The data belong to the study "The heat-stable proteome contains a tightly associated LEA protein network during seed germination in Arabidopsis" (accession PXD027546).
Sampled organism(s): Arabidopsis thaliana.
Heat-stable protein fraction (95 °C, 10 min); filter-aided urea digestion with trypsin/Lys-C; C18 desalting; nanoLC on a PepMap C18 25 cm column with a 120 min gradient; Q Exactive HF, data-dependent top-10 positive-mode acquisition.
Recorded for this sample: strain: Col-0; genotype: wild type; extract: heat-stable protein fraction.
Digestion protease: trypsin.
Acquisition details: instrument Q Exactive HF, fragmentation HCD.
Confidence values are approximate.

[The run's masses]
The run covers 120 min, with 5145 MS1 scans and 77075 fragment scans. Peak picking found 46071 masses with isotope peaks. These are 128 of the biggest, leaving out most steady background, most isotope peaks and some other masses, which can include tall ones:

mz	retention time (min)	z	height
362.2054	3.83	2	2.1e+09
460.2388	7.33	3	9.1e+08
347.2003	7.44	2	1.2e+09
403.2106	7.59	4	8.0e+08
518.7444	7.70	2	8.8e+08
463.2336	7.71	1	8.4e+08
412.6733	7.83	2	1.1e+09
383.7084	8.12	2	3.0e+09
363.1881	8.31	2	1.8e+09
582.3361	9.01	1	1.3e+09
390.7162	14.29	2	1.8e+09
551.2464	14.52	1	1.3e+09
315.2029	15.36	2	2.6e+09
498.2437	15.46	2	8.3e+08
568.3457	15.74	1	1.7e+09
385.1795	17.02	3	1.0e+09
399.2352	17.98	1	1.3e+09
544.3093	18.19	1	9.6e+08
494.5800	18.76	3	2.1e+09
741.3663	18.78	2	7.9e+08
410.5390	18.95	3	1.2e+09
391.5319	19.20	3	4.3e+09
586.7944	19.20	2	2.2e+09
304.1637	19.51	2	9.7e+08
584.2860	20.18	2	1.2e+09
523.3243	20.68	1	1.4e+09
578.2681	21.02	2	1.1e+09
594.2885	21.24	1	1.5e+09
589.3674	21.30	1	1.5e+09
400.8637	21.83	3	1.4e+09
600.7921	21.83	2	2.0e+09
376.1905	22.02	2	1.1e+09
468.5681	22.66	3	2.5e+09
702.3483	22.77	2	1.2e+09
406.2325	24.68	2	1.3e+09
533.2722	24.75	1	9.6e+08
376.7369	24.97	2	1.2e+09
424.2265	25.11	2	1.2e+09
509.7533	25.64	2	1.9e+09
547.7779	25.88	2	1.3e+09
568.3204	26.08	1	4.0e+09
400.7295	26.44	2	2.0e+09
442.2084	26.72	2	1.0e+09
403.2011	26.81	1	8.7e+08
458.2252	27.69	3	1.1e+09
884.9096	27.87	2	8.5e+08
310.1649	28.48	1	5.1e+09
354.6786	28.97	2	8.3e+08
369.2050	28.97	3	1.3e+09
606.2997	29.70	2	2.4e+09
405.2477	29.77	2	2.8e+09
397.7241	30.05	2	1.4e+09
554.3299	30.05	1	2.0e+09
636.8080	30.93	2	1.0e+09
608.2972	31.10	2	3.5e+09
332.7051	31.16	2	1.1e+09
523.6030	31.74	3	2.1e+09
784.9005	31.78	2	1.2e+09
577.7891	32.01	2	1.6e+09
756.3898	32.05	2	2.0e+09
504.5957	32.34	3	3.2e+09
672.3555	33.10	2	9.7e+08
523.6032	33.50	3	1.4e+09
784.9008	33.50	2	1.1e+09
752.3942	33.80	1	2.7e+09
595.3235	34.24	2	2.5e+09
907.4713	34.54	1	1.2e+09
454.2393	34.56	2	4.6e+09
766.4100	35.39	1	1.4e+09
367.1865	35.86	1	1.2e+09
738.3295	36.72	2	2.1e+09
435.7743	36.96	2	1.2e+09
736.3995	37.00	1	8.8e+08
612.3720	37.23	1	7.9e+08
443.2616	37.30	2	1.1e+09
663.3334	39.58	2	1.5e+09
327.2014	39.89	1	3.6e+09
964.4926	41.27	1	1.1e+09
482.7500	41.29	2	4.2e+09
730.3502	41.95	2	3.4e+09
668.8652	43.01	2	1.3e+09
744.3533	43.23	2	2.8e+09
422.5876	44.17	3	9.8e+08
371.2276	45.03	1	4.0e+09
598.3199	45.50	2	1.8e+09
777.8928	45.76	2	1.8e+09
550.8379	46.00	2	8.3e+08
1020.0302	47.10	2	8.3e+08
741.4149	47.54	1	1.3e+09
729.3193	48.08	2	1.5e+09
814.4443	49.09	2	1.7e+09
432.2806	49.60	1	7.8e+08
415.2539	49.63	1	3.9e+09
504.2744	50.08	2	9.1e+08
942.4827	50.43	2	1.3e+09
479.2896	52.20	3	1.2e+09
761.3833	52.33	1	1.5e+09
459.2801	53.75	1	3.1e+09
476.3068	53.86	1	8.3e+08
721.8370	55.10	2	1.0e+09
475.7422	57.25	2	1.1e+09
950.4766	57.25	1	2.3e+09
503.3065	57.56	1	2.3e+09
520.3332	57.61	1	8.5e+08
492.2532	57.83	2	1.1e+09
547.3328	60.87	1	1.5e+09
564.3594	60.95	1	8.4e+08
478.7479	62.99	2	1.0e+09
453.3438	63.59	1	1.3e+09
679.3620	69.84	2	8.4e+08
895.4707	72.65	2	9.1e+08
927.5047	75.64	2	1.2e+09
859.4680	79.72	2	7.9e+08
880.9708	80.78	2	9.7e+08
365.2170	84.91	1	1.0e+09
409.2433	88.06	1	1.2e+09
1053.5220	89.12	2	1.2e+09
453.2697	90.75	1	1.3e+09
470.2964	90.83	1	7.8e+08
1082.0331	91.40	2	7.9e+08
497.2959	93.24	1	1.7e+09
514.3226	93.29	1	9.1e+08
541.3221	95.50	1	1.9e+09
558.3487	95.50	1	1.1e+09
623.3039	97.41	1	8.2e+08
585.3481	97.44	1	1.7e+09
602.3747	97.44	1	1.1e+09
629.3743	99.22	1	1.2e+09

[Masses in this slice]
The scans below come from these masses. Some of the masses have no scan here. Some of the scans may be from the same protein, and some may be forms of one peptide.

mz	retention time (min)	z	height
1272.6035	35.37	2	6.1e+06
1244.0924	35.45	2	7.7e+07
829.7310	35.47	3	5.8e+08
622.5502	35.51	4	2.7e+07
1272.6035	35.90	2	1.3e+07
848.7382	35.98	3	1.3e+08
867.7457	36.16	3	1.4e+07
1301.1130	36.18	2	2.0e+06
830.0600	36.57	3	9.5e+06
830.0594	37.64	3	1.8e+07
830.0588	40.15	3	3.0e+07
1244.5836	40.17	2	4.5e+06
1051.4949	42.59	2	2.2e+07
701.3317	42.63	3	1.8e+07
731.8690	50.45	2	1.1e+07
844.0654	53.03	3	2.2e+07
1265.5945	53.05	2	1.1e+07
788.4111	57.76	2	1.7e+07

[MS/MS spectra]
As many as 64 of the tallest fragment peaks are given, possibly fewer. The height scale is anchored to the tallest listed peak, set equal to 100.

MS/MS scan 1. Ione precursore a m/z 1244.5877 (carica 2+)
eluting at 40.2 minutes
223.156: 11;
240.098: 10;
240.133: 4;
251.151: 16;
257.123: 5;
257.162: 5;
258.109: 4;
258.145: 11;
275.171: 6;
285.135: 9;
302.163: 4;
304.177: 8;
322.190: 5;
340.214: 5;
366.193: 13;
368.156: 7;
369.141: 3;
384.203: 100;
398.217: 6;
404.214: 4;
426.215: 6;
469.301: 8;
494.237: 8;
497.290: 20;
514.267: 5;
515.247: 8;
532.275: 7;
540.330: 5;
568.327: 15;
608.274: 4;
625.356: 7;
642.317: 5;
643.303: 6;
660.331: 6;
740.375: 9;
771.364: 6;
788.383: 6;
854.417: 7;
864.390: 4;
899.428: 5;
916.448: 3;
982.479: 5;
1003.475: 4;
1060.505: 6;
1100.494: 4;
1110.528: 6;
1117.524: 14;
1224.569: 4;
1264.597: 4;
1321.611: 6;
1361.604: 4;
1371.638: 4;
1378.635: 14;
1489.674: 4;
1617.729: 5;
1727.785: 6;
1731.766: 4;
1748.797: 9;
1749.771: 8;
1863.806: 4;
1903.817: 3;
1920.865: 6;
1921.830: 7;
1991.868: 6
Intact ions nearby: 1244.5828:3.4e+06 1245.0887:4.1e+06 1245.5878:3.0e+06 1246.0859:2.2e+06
Labelled peaks: 223.16: internal-HL-CO, 240.10: internal-QE-H2O, 251.15: internal-HL, 257.12: internal-QQ, 257.16: y2-H2O, 258.11: internal-QE, 258.15: y2-NH3, 275.17: y2, 285.14: internal-FH, 322.19: internal-HLA, 366.19: b3-H2O, 384.20: b3, 398.22: internal-FHL, 404.21: y3, 497.29: b4, 514.27: y4-H2O, 515.25: y4-NH3, 532.28: y4, 540.33: a5, 568.33: b5, 625.36: b6, 642.32: y5-H2O, 643.30: y5-NH3, 660.33: y5, 740.38: b7, 771.36: y6-NH3, 788.38: y6, 854.42: b8, 899.43: y7-NH3, 916.45: y7, 982.48: b9, 1003.48: y8, 1060.51: y9, 1100.49: y10-NH3, 1110.53: b10, 1117.52: y10, 1224.57: b12, 1264.60: y11, 1321.61: y12, 1361.60: y13-NH3, 1371.64: b13, 1378.64: y13, 1489.67: y14-NH3, 1617.73: y15-NH3, 1731.77: y16-NH3, 1748.80: y16, 1863.81: y17, 1903.82: y18-NH3, 1920.87: y18, 1991.87: y19
Peptide candidates:
1. VFHLAGN(deam)NQQGGFGGSQQQQEQK: fairly high

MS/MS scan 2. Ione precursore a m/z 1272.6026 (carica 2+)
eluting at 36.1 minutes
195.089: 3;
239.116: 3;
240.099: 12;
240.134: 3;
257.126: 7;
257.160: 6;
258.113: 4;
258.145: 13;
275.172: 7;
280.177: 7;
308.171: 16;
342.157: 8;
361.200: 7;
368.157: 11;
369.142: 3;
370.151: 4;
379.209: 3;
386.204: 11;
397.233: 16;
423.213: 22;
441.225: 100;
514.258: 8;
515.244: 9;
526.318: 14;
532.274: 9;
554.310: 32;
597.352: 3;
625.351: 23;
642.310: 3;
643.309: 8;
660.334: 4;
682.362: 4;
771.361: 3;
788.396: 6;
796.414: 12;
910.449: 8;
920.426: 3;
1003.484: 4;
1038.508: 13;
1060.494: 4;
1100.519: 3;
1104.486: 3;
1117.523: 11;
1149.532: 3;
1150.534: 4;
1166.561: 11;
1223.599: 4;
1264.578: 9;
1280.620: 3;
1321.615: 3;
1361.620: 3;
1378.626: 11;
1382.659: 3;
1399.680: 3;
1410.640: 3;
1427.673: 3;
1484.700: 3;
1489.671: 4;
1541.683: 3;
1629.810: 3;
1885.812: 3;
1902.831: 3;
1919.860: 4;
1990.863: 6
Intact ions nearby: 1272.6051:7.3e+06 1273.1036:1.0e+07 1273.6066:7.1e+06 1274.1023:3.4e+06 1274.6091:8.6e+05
Labelled peaks: 257.13: internal-QQ, 257.16: y2-H2O, 258.15: y2-NH3, 275.17: y2, 379.21: internal-HLAG, 386.20: y3-H2O, 423.21: b3-H2O, 441.23: b3, 514.26: y4-H2O, 515.24: y4-NH3, 526.32: a4, 532.27: y4, 554.31: b4, 597.35: a5, 625.35: b5, 642.31: y5-H2O, 643.31: y5-NH3, 660.33: y5, 682.36: b6, 771.36: b15^2, 788.40: y6, 796.41: b7, 910.45: b8, 1003.48: y8, 1038.51: b9, 1060.49: y9, 1117.52: y10, 1149.53: b10-NH3, 1166.56: b10, 1223.60: b11, 1264.58: y11, 1280.62: b12, 1321.62: y12, 1361.62: y13-NH3, 1378.63: y13, 1399.68: a13, 1410.64: b13-NH3, 1427.67: b13, 1484.70: b14, 1489.67: y14-NH3, 1902.83: y18-NH3, 1919.86: y18, 1990.86: y19
Peptide candidates:
1. (cam)-VFHLAGNNQQGGFGGSQQQQEQK: very low
2. VFH(cam)LAGNNQQGGFGGSQQQQEQK: very low
Positional isomers that this scan does not fully resolve.

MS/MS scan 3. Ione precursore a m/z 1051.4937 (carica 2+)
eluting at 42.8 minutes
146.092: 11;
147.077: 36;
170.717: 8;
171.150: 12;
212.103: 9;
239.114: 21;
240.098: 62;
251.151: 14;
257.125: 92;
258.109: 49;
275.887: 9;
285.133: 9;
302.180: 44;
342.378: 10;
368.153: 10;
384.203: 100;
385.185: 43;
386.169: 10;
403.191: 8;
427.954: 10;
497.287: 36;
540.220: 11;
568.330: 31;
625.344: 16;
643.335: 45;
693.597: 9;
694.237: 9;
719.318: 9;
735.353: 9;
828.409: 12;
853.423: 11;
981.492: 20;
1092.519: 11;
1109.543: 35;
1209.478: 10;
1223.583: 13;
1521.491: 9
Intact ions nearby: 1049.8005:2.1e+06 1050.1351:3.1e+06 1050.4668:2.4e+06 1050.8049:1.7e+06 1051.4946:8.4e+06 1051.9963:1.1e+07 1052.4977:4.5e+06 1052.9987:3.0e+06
Compared with scan 1, this peptide measures about 386.19 Da lighter. The peaks in common include scan 1's b3, b4, b5 and b6.
Labelled peaks: 147.08: y1, 251.15: internal-HL, 257.13: y2-H2O, 258.11: y2-NH3, 285.13: internal-FH, 384.20: b3, 385.19: y3-H2O, 386.17: y3-NH3, 403.19: y3, 497.29: b4, 568.33: b5, 625.34: b6, 853.42: b8, 981.49: b9, 1092.52: b10-NH3, 1109.54: b10, 1223.58: b12
Peptide candidates:
1. VFHLAGNNQQGGFGGSQQQQ: high

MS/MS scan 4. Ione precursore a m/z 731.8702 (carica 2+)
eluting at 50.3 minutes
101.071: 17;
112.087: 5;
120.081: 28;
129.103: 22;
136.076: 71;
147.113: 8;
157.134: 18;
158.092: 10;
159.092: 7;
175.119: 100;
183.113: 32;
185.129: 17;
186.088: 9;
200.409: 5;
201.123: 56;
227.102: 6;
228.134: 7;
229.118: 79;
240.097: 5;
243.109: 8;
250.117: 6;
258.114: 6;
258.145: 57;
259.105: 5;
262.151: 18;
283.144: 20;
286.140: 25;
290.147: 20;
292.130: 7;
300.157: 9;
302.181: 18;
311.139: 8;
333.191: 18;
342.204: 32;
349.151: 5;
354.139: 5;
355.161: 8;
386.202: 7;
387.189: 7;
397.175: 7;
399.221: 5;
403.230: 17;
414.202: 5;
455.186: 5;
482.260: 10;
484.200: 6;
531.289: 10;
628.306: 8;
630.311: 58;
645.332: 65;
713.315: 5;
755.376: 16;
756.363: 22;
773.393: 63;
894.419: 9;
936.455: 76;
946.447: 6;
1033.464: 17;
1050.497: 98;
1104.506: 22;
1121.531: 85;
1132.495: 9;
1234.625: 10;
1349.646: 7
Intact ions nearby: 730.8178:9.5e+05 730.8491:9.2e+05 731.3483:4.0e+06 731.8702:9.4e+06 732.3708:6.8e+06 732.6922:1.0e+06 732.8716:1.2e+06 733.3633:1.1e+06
Labelled peaks: 101.07: imm Q, 112.09: imm R-NH3, 136.08: imm Y, 157.13: internal-IA-CO, 158.09: y1-NH3, 175.12: y1, 185.13: internal-IA, 186.09: internal-AN, 201.12: a2, 229.12: b2, 243.11: internal-QN, 290.15: y2, 292.13: internal-YQ, 300.16: internal-DIA, 342.20: b3, 349.15: internal-ANY, 386.20: y3-NH3, 403.23: y3, 414.20: internal-DIAN, 531.29: y4, 628.31: y5-NH3, 645.33: y5, 755.38: y6-H2O, 756.36: y6-NH3, 773.39: y6, 936.46: y7, 1033.46: y8-NH3, 1050.50: y8, 1104.51: y9-NH3, 1121.53: y9, 1234.63: y10, 1349.65: y11
Peptide candidates:
1. LDIANYQNQLDR: high

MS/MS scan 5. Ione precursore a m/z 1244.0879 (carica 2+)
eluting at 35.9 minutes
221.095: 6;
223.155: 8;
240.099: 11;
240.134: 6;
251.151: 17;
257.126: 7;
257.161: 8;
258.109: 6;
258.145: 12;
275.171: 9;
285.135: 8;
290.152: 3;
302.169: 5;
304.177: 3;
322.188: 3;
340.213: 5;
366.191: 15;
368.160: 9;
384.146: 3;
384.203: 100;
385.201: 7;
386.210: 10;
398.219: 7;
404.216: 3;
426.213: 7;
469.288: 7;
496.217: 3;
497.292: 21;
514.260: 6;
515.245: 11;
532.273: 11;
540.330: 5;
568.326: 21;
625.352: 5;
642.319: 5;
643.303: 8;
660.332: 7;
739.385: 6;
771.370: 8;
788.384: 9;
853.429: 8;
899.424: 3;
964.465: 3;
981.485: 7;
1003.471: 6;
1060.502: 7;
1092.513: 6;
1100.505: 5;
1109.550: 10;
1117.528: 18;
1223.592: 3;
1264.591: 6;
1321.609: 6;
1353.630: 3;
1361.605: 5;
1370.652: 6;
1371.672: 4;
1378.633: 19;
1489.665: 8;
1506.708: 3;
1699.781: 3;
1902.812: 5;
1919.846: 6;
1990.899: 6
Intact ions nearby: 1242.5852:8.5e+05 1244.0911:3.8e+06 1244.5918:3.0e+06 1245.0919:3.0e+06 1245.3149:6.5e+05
Compared with scan 1, the neutral mass is about 1.00 Da lighter. The peaks in common include that scan's y5, y6, y8, y9, y10, y11, y12 and y13. Shifted by that mass: that scan's b7 to 739.39, b8 to 853.43, b9 to 981.49, b10 to 1109.55, b12 to 1223.59.
Labelled peaks: 223.16: internal-HL-CO, 240.10: internal-QE-H2O, 251.15: internal-HL, 257.13: internal-QQ, 257.16: y2-H2O, 258.11: internal-QE, 258.15: y2-NH3, 275.17: y2, 285.14: internal-FH, 322.19: internal-HLA, 366.19: b3-H2O, 384.20: b3, 386.21: y3-H2O, 398.22: internal-FHL, 404.22: y3, 497.29: b4, 514.26: y4-H2O, 515.25: y4-NH3, 532.27: y4, 540.33: a5, 568.33: b5, 625.35: b6, 642.32: y5-H2O, 643.30: y5-NH3, 660.33: y5, 739.39: b7, 771.37: y6-NH3, 788.38: y6, 853.43: b8, 899.42: y7-NH3, 964.47: b9-NH3, 981.49: b9, 1003.47: y8, 1060.50: y9, 1092.51: b10-NH3, 1100.51: y10-NH3, 1109.55: b10, 1117.53: y10, 1223.59: b12, 1264.59: y11, 1321.61: y12, 1353.63: b13-NH3, 1361.61: y13-NH3, 1370.65: b13, 1378.63: y13, 1489.67: y14-NH3, 1506.71: y14, 1699.78: b17, 1902.81: y18-NH3, 1919.85: y18, 1990.90: y19
Peptide candidates:
1. VFHLAGNNQQGGFGGSQQQQEQK: high

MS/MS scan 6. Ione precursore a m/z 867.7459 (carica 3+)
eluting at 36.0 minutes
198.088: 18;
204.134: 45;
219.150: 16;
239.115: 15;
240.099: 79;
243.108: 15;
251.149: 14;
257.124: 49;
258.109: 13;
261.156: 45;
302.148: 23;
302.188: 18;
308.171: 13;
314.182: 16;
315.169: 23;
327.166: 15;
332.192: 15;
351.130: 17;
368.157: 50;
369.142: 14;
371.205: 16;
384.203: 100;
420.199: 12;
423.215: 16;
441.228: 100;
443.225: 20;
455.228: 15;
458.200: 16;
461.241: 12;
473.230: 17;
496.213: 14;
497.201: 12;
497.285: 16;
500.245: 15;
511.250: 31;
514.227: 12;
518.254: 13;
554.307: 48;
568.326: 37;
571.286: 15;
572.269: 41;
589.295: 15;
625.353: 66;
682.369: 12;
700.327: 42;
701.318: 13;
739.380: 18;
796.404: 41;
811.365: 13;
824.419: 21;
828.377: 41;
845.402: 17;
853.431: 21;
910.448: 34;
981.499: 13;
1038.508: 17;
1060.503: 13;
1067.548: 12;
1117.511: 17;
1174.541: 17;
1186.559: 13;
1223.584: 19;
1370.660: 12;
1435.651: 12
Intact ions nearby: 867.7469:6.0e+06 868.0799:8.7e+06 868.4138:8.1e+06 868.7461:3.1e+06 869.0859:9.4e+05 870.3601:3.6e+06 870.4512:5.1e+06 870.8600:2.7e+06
Against scan 5, this peptide measures about 114.05 Da heavier. The peaks in common include that scan's b4, b5, b6, b7, b8, b9, b12 and b13. Shifted by that mass: scan 5's y8 to 1117.51 (y9 here), y9 to 1174.54 (y10 here), y12 to 1435.65 (y13 here).
Labelled peaks: 219.15: a2, 243.11: internal-AGN, 261.16: y2, 371.21: y3-H2O, 384.20: b3, 497.29: b4, 500.25: y4-H2O, 514.23: internal-QQQE, 518.25: y4, 568.33: b5, 625.35: b6, 739.38: b7, 853.43: b8, 981.50: b9, 1117.51: y9, 1174.54: y10, 1223.58: b12, 1370.66: b13, 1435.65: y13
Peptide candidates:
1. VFHLAGNNQQGGFGGSQQQQEQKN: high

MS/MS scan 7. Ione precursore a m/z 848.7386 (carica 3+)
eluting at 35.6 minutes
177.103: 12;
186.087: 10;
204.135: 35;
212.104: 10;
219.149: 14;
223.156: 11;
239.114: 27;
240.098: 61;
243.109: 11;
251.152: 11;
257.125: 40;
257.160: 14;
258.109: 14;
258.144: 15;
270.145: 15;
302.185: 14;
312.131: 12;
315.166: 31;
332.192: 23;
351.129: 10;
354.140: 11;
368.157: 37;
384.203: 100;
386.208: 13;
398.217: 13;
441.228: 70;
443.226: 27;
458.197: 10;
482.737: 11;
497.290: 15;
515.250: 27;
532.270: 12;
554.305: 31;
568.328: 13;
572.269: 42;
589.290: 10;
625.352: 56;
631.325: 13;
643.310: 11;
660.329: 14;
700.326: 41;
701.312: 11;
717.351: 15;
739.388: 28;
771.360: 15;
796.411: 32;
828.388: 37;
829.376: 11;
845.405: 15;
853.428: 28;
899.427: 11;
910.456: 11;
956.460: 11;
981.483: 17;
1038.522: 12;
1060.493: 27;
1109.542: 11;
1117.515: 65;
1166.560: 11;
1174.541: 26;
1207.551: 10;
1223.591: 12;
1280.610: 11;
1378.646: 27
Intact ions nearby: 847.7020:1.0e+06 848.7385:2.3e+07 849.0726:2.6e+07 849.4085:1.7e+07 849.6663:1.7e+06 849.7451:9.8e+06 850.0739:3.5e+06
Labelled peaks: no ion series assigned
Peptide candidates: unassigned

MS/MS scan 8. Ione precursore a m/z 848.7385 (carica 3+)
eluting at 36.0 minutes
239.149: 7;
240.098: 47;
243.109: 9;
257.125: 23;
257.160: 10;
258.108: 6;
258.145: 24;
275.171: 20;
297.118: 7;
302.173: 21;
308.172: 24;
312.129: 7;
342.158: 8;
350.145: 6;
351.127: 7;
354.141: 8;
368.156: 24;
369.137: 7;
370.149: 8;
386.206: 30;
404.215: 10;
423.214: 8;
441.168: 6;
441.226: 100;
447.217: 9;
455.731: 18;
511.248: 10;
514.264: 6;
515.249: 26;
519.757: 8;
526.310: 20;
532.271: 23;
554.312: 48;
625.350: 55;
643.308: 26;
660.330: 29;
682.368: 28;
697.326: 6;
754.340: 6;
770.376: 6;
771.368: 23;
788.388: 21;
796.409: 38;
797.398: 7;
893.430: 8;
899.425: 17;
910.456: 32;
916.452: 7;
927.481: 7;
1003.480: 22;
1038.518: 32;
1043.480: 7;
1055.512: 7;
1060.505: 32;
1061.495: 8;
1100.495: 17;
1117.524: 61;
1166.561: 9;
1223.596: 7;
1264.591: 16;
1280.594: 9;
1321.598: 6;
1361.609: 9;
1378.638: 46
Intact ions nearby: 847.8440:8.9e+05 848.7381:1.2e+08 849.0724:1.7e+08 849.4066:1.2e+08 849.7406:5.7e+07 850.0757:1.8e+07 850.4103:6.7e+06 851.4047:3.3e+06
Against scan 5, this peptide measures about 57.03 Da heavier. Shared peaks include scan 5's y5, y6, y8, y9, y10, y11, y12 and y13. Shifted by that mass: scan 5's b3 to 441.23, b4 to 554.31, b5 to 625.35, b6 to 682.37, b7 to 796.41.
Labelled peaks: 240.10: internal-QE-H2O, 243.11: internal-NQ, 257.13: internal-QQ, 257.16: y2-H2O, 258.11: internal-QE, 258.15: y2-NH3, 275.17: y2, 386.21: y3-H2O, 404.22: y3, 423.21: b3-H2O, 441.23: b3, 447.22: b8-NH3^2, 455.73: b8^2, 511.25: b9-NH3^2, 514.26: y4-H2O, 515.25: y4-NH3, 519.76: b9^2, 526.31: a4, 532.27: y4, 554.31: b4, 625.35: b5, 643.31: y5-NH3, 660.33: y5, 682.37: b6, 770.38: y6-H2O, 771.37: b15^2, 788.39: y6, 796.41: b7, 893.43: b8-NH3, 899.43: y7-NH3, 910.46: b8, 916.45: y7, 1003.48: y8, 1038.52: b9, 1043.48: y9-NH3, 1060.51: y9, 1100.50: y10-NH3, 1117.52: y10, 1166.56: b10, 1223.60: b11, 1264.59: y11, 1321.60: y12, 1361.61: y13-NH3, 1378.64: y13
Peptide candidates:
1. (cam)-VFHLAGNNQQGGFGGSQQQQEQK: medium

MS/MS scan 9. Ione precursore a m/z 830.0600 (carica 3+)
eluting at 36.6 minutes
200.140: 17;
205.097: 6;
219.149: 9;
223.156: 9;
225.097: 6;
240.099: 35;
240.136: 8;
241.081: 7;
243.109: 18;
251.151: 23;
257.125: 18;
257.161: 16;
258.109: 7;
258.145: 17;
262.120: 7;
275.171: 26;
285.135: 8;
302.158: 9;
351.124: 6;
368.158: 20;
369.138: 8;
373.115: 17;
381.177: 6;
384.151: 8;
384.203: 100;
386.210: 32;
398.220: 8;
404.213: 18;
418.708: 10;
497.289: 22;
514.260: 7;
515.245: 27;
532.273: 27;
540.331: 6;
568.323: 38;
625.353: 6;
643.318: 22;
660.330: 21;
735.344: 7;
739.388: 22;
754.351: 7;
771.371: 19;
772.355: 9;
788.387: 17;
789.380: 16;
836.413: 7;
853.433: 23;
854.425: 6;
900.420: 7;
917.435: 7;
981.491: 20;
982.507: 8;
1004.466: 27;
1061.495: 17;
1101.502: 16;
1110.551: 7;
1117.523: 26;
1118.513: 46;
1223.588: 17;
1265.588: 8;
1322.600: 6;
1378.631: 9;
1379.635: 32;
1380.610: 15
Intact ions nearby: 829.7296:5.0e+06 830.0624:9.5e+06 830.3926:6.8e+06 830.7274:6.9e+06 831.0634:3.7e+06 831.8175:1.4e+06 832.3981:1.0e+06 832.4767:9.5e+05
Same neutral mass as scan 1, at another charge, but 4 min earlier. A modification may sit on another residue here, which would move the fragments between the two sites. Shared peaks include scan 1's b3, b4, b5, b6, y2, y3, y4 and y5.
Labelled peaks: 205.10: internal-GF, 219.15: a2, 223.16: internal-HL-CO, 243.11: internal-NQ, 251.15: internal-HL, 257.13: internal-QQ, 257.16: y2-H2O, 258.11: internal-QQ(deam), 258.15: y2-NH3, 262.12: internal-GGF, 275.17: y2, 285.14: internal-FH, 384.20: b3, 386.21: y3-H2O, 398.22: internal-FHL, 404.21: y3, 418.71: b8-NH3^2, 497.29: b4, 514.26: y4-H2O, 515.25: y4-NH3, 532.27: y4, 540.33: a5, 568.32: b5, 625.35: b6, 660.33: y5, 739.39: b7, 754.35: y14^2, 771.37: y6-H2O, 772.36: y6-NH3, 789.38: y6, 836.41: b8-NH3, 853.43: b8, 900.42: y7-NH3, 917.44: y7, 981.49: b9, 1004.47: y8, 1061.50: y9, 1101.50: y10-NH3, 1118.51: y10, 1223.59: b12, 1265.59: y11, 1322.60: y12, 1379.64: y13
Peptide candidates:
1. VFHLAGNNQQGGFGGSQQ(deam)QQEQK: low
2. VFHLAGNNQQGGFGGSQ(deam)QQQEQK: low
3. VFHLAGNNQQGGFGGSQQQ(deam)QEQK: very low
Positional isomers that this scan does not fully resolve.

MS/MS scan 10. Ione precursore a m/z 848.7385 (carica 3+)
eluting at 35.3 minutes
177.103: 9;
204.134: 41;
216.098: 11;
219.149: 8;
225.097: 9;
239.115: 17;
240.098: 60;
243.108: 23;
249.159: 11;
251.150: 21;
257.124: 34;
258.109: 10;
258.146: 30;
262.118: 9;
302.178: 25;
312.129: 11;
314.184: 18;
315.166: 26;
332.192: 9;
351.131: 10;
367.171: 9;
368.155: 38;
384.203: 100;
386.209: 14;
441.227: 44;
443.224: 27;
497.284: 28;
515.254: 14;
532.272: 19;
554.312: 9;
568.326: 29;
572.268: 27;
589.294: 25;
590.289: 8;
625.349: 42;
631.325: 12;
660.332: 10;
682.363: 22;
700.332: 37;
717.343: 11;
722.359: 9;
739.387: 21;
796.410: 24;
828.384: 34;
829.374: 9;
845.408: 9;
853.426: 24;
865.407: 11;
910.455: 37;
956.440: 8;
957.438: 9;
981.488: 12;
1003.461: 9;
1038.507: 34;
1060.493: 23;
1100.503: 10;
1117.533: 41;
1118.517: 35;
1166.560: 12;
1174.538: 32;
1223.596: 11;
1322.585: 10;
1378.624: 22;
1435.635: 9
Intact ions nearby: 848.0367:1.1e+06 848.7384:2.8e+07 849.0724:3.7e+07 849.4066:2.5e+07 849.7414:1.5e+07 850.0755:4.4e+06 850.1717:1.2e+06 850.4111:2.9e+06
Labelled peaks: no ion series assigned
Peptide candidates: unassigned

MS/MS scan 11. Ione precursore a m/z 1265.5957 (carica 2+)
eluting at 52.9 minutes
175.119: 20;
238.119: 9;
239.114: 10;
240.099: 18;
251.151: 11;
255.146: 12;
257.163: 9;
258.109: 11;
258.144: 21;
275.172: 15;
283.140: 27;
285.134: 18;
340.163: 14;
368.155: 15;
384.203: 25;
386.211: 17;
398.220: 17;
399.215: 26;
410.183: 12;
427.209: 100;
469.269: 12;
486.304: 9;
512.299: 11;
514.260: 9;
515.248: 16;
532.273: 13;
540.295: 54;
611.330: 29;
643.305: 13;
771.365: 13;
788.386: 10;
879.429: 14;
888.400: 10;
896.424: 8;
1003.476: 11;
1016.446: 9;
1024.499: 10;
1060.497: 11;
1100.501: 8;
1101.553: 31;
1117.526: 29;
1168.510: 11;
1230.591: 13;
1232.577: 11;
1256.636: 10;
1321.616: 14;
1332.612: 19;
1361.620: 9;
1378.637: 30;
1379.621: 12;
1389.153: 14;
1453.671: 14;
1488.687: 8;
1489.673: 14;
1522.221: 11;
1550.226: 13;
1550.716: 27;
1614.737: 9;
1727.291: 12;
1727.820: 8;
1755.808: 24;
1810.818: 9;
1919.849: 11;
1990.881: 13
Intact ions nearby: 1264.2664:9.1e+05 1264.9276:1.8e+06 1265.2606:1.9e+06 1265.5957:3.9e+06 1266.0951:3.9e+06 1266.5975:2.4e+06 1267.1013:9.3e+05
Compared with scan 5, the neutral mass is about 43.02 Da heavier. The peaks in common include that scan's y6, y8, y9, y10, y12, y13, y18 and y19. Shifted by that mass: that scan's b3 to 427.21, b4 to 540.30, b5 to 611.33, b8 to 896.42, b9 to 1024.50.
Labelled peaks: 240.10: internal-QE-H2O, 251.15: internal-HL, 257.16: y2-H2O, 258.11: internal-QE, 258.14: y2-NH3, 275.17: y2, 285.13: internal-FH, 386.21: y3-H2O, 398.22: internal-FHL, 399.22: a3, 427.21: b3, 512.30: a4, 514.26: y4-H2O, 515.25: y4-NH3, 532.27: y4, 540.30: b4, 611.33: b5, 643.31: y5-NH3, 771.37: y6-NH3, 788.39: y6, 896.42: b8, 1003.48: y8, 1024.50: b9, 1060.50: y9, 1100.50: y10-NH3, 1117.53: y10, 1321.62: y12, 1361.62: y13-NH3, 1378.64: y13, 1453.67: b14-NH3, 1488.69: y14-H2O, 1489.67: y14-NH3, 1614.74: b16, 1919.85: y18, 1990.88: y19
Peptide candidates:
1. (carb)-VFHLAGNNQQGGFGGSQQQQEQK: fairly high

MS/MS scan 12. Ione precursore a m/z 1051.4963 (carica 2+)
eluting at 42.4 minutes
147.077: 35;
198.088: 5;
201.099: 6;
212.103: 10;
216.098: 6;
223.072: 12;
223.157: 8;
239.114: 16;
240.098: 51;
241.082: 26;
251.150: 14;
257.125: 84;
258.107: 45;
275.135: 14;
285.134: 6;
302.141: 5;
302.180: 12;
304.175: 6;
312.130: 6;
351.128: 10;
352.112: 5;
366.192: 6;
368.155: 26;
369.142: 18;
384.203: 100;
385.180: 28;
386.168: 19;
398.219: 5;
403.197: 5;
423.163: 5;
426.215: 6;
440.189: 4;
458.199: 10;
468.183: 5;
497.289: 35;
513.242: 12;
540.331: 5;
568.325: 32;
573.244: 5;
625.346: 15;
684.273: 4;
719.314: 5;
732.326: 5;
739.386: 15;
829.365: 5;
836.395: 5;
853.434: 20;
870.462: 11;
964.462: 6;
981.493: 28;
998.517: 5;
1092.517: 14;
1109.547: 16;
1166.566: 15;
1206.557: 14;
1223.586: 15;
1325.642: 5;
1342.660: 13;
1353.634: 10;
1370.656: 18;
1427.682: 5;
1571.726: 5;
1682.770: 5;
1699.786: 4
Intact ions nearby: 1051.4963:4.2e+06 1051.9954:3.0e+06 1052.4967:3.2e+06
Same precursor as scan 3 and at about the same time. Recurring here: that scan's b5, b6, b8, b9, b10, b12, y1 and y3.
Labelled peaks: 147.08: y1, 198.09: internal-SQ-H2O, 216.10: internal-SQ, 223.16: internal-HL-CO, 251.15: internal-HL, 257.13: y2-H2O, 258.11: y2-NH3, 275.14: y2, 285.13: internal-FH, 366.19: b3-H2O, 384.20: b3, 385.18: y3-H2O, 386.17: y3-NH3, 398.22: internal-FHL, 403.20: y3, 497.29: b4, 513.24: y4-H2O, 540.33: a5, 568.33: b5, 625.35: b6, 732.33: y7, 739.39: b7, 836.40: b8-NH3, 853.43: b8, 964.46: b9-NH3, 981.49: b9, 1092.52: b10-NH3, 1109.55: b10, 1166.57: b11, 1206.56: b12-NH3, 1223.59: b12, 1342.66: a13, 1353.63: b13-NH3, 1370.66: b13, 1427.68: b14, 1571.73: b16, 1682.77: b17-NH3, 1699.79: b17
Peptide candidates:
1. VFHLAGNNQQGGFGGSQQQQ: high

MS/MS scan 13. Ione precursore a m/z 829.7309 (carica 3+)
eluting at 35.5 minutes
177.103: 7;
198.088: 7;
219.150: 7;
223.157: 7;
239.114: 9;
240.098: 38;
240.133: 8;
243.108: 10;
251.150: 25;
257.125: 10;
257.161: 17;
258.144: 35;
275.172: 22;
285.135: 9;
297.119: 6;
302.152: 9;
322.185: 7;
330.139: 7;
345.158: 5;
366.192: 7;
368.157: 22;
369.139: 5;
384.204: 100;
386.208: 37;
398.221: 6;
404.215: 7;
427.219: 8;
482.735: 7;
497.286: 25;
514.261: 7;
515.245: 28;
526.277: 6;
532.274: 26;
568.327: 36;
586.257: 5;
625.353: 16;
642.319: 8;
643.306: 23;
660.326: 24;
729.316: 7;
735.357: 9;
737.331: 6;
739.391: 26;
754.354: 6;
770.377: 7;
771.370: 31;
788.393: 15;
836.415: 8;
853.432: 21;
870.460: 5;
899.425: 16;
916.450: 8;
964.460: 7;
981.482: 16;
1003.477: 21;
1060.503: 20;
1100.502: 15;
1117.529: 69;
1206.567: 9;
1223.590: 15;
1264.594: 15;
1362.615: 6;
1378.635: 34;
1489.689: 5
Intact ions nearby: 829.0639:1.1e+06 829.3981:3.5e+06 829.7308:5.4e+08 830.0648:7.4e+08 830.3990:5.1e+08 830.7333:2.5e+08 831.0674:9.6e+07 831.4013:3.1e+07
The same neutral mass as scan 5, at another charge and at about the same time. Shared peaks include scan 5's y4, y5, y6, y8, y9, y10, y11 and y13.
Labelled peaks: 219.15: a2, 223.16: internal-HL-CO, 243.11: internal-NQ, 251.15: internal-HL, 257.13: internal-QQ, 257.16: y2-H2O, 258.14: y2-NH3, 275.17: y2, 285.14: internal-FH, 322.19: internal-HLA, 330.14: internal-GGSQ, 366.19: b3-H2O, 384.20: b3, 386.21: y3-H2O, 398.22: internal-FHL, 404.22: y3, 427.22: b8^2, 482.74: b9-NH3^2, 497.29: b4, 514.26: y4-H2O, 515.25: y4-NH3, 532.27: y4, 568.33: b5, 625.35: b6, 642.32: y5-H2O, 643.31: y5-NH3, 660.33: y5, 739.39: b7, 770.38: y6-H2O, 771.37: y6-NH3, 788.39: y6, 836.42: b8-NH3, 853.43: b8, 899.43: y7-NH3, 916.45: y7, 964.46: b9-NH3, 981.48: b9, 1003.48: y8, 1060.50: y9, 1100.50: y10-NH3, 1117.53: y10, 1206.57: b12-NH3, 1223.59: b12, 1264.59: y11, 1378.64: y13, 1489.69: y14-NH3
Peptide candidates:
1. VFHLAGNNQQGGFGGSQQQQEQK: high

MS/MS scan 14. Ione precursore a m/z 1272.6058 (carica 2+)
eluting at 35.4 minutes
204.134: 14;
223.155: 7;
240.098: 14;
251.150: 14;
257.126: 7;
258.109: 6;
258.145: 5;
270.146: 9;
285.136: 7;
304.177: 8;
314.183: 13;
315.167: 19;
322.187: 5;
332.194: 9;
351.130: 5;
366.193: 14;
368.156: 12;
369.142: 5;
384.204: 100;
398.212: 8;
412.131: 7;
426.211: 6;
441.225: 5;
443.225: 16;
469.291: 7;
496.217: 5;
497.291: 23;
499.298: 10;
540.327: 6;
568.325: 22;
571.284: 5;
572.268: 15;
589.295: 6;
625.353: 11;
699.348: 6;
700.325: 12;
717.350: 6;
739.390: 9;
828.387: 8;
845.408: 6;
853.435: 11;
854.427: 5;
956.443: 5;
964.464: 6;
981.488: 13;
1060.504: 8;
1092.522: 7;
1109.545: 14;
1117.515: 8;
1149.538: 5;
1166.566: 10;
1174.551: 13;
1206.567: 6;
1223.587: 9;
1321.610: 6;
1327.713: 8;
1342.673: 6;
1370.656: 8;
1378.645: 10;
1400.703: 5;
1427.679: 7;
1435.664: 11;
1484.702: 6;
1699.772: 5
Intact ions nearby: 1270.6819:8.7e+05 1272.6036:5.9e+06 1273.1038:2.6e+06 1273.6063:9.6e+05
Labelled peaks: no ion series assigned
Peptide candidates: no confident match

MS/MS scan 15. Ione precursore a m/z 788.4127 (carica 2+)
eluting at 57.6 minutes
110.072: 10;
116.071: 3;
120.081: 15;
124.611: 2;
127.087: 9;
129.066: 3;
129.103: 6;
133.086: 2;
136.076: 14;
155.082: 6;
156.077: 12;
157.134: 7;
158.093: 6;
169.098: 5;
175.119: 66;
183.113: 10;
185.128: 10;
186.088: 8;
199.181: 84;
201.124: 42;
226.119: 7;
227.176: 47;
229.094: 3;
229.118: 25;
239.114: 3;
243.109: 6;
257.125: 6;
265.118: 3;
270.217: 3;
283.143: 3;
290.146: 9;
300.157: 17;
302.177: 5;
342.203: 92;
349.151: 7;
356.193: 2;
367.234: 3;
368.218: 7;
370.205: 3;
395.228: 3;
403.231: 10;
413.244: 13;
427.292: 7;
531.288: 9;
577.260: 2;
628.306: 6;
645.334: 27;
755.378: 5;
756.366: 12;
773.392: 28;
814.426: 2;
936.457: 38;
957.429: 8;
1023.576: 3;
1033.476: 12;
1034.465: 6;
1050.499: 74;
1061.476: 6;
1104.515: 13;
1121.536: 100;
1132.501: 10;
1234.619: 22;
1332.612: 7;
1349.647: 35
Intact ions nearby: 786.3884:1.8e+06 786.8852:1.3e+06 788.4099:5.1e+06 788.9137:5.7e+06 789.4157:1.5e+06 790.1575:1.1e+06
Against scan 4, this peptide measures about 113.09 Da heavier. The peaks in common include scan 4's y4, y5, y6, y7, y8, y9, y10 and y11. Shifted by that mass: scan 4's b2 to 342.20 (b3 here).
Labelled peaks: 136.08: imm Y, 157.13: internal-IA-CO, 158.09: y1-NH3, 175.12: y1, 185.13: internal-IA, 186.09: internal-AN, 199.18: a2, 201.12: internal-LD-CO, 227.18: b2, 229.12: internal-LD, 243.11: internal-QN, 290.15: y2, 300.16: internal-DIA, 342.20: b3, 349.15: internal-ANY, 356.19: internal-NQL, 403.23: y3, 413.24: internal-LDIA, 531.29: y4, 628.31: y5-NH3, 645.33: y5, 755.38: y6-H2O, 756.37: y6-NH3, 773.39: y6, 936.46: y7, 1033.48: y8-NH3, 1050.50: y8, 1104.52: y9-NH3, 1121.54: y9, 1234.62: y10, 1332.61: y11-NH3, 1349.65: y11
Peptide candidates:
1. LLDIANYQNQLDR: high

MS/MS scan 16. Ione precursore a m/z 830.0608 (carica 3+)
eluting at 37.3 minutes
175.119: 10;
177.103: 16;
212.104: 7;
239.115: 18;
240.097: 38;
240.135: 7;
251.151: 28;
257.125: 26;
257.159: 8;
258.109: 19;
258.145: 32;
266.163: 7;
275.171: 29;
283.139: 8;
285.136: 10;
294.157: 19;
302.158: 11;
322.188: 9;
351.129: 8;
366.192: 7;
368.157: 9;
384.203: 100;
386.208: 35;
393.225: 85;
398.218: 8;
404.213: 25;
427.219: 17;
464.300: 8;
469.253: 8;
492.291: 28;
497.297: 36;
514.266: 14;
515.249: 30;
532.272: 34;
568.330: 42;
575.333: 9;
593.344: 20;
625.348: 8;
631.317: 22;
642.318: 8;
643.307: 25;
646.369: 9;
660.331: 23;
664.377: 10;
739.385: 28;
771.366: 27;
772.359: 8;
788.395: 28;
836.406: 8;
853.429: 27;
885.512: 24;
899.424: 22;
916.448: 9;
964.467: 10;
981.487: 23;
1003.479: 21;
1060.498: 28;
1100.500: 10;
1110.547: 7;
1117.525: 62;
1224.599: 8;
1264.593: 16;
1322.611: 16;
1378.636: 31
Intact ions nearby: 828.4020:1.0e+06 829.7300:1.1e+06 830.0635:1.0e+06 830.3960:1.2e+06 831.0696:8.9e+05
The same neutral mass as scan 1, in a different charge state, but 3 min earlier. A modification may sit on another residue here, which would move the fragments between the two sites. Recurring here: that scan's y5, y6, y7, y8, y9, y10, y11 and y13.
Labelled peaks: 251.15: internal-HL, 257.13: internal-QQ, 257.16: y2-H2O, 258.11: internal-QQ(deam), 258.15: y2-NH3, 275.17: y2, 285.14: internal-FH, 322.19: internal-HLA, 366.19: b3-H2O, 384.20: b3, 386.21: y3-H2O, 398.22: internal-FHL, 404.21: y3, 427.22: b8^2, 469.25: internal-FHLA, 514.27: y4-H2O, 515.25: y4-NH3, 532.27: y4, 568.33: b5, 625.35: b6, 642.32: y5-H2O, 643.31: y5-NH3, 660.33: y5, 739.39: b7, 771.37: y6-NH3, 788.40: y6, 836.41: b8-NH3, 853.43: b8, 899.42: y7-NH3, 916.45: y7, 964.47: b9-NH3, 981.49: b9, 1003.48: y8, 1060.50: y9, 1100.50: y10-NH3, 1110.55: b10, 1117.53: y10, 1264.59: y11, 1378.64: y13
Peptide candidates:
1. VFHLAGNNQQ(deam)GGFGGSQQQQEQK: medium
2. VFHLAGNNQQGGFGGSQQQQEQK with an M+1 precursor: very low
The extra dalton could be deamidation or an isotope peak.

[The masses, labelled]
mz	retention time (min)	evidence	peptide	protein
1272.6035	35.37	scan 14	not assigned	-
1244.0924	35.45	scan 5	VFHLAGNNQQGGFGGSQQQQEQK	CRC
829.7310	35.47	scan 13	VFHLAGNNQQGGFGGSQQQQEQK	CRC
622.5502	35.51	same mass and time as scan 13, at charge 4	VFHLAGNNQQGGFGGSQQQQEQK	CRC
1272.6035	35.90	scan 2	(cam)-VFHLAGNNQQGGFGGSQQQQEQK (only a guess)	CRC, if the peptide is right
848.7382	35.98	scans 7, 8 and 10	(cam)-VFHLAGNNQQGGFGGSQQQQEQK (uncertain)	CRC, if the peptide is right
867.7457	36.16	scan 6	VFHLAGNNQQGGFGGSQQQQEQKN	CRC
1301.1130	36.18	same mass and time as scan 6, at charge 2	VFHLAGNNQQGGFGGSQQQQEQKN	CRC
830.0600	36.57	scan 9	VFHLAGNNQQGGFGGSQQ(deam)QQEQK (site uncertain)	CRC
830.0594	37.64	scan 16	VFHLAGNNQQ(deam)GGFGGSQQQQEQK (uncertain)	CRC
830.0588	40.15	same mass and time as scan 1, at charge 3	VFHLAGN(deam)NQQGGFGGSQQQQEQK	CRC
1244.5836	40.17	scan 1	VFHLAGN(deam)NQQGGFGGSQQQQEQK	CRC
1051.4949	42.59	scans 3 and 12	VFHLAGNNQQGGFGGSQQQQ	CRC
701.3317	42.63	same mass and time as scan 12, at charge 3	VFHLAGNNQQGGFGGSQQQQ	CRC
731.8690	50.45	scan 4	LDIANYQNQLDR	CRC
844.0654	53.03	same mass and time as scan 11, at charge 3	(carb)-VFHLAGNNQQGGFGGSQQQQEQK	CRC
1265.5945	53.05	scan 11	(carb)-VFHLAGNNQQGGFGGSQQQQEQK	CRC
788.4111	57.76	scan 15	LLDIANYQNQLDR	CRC

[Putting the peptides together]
- Scans 1, 3, 4, 5, 6, 9, 11, 12, 13, 15 and 16: 5 peptides of 12S seed storage protein CRC (CRC, Q96318). These scans cover residues 228-240 and 244-267 of its 524 residues. Scans 2 and 8 may belong here too.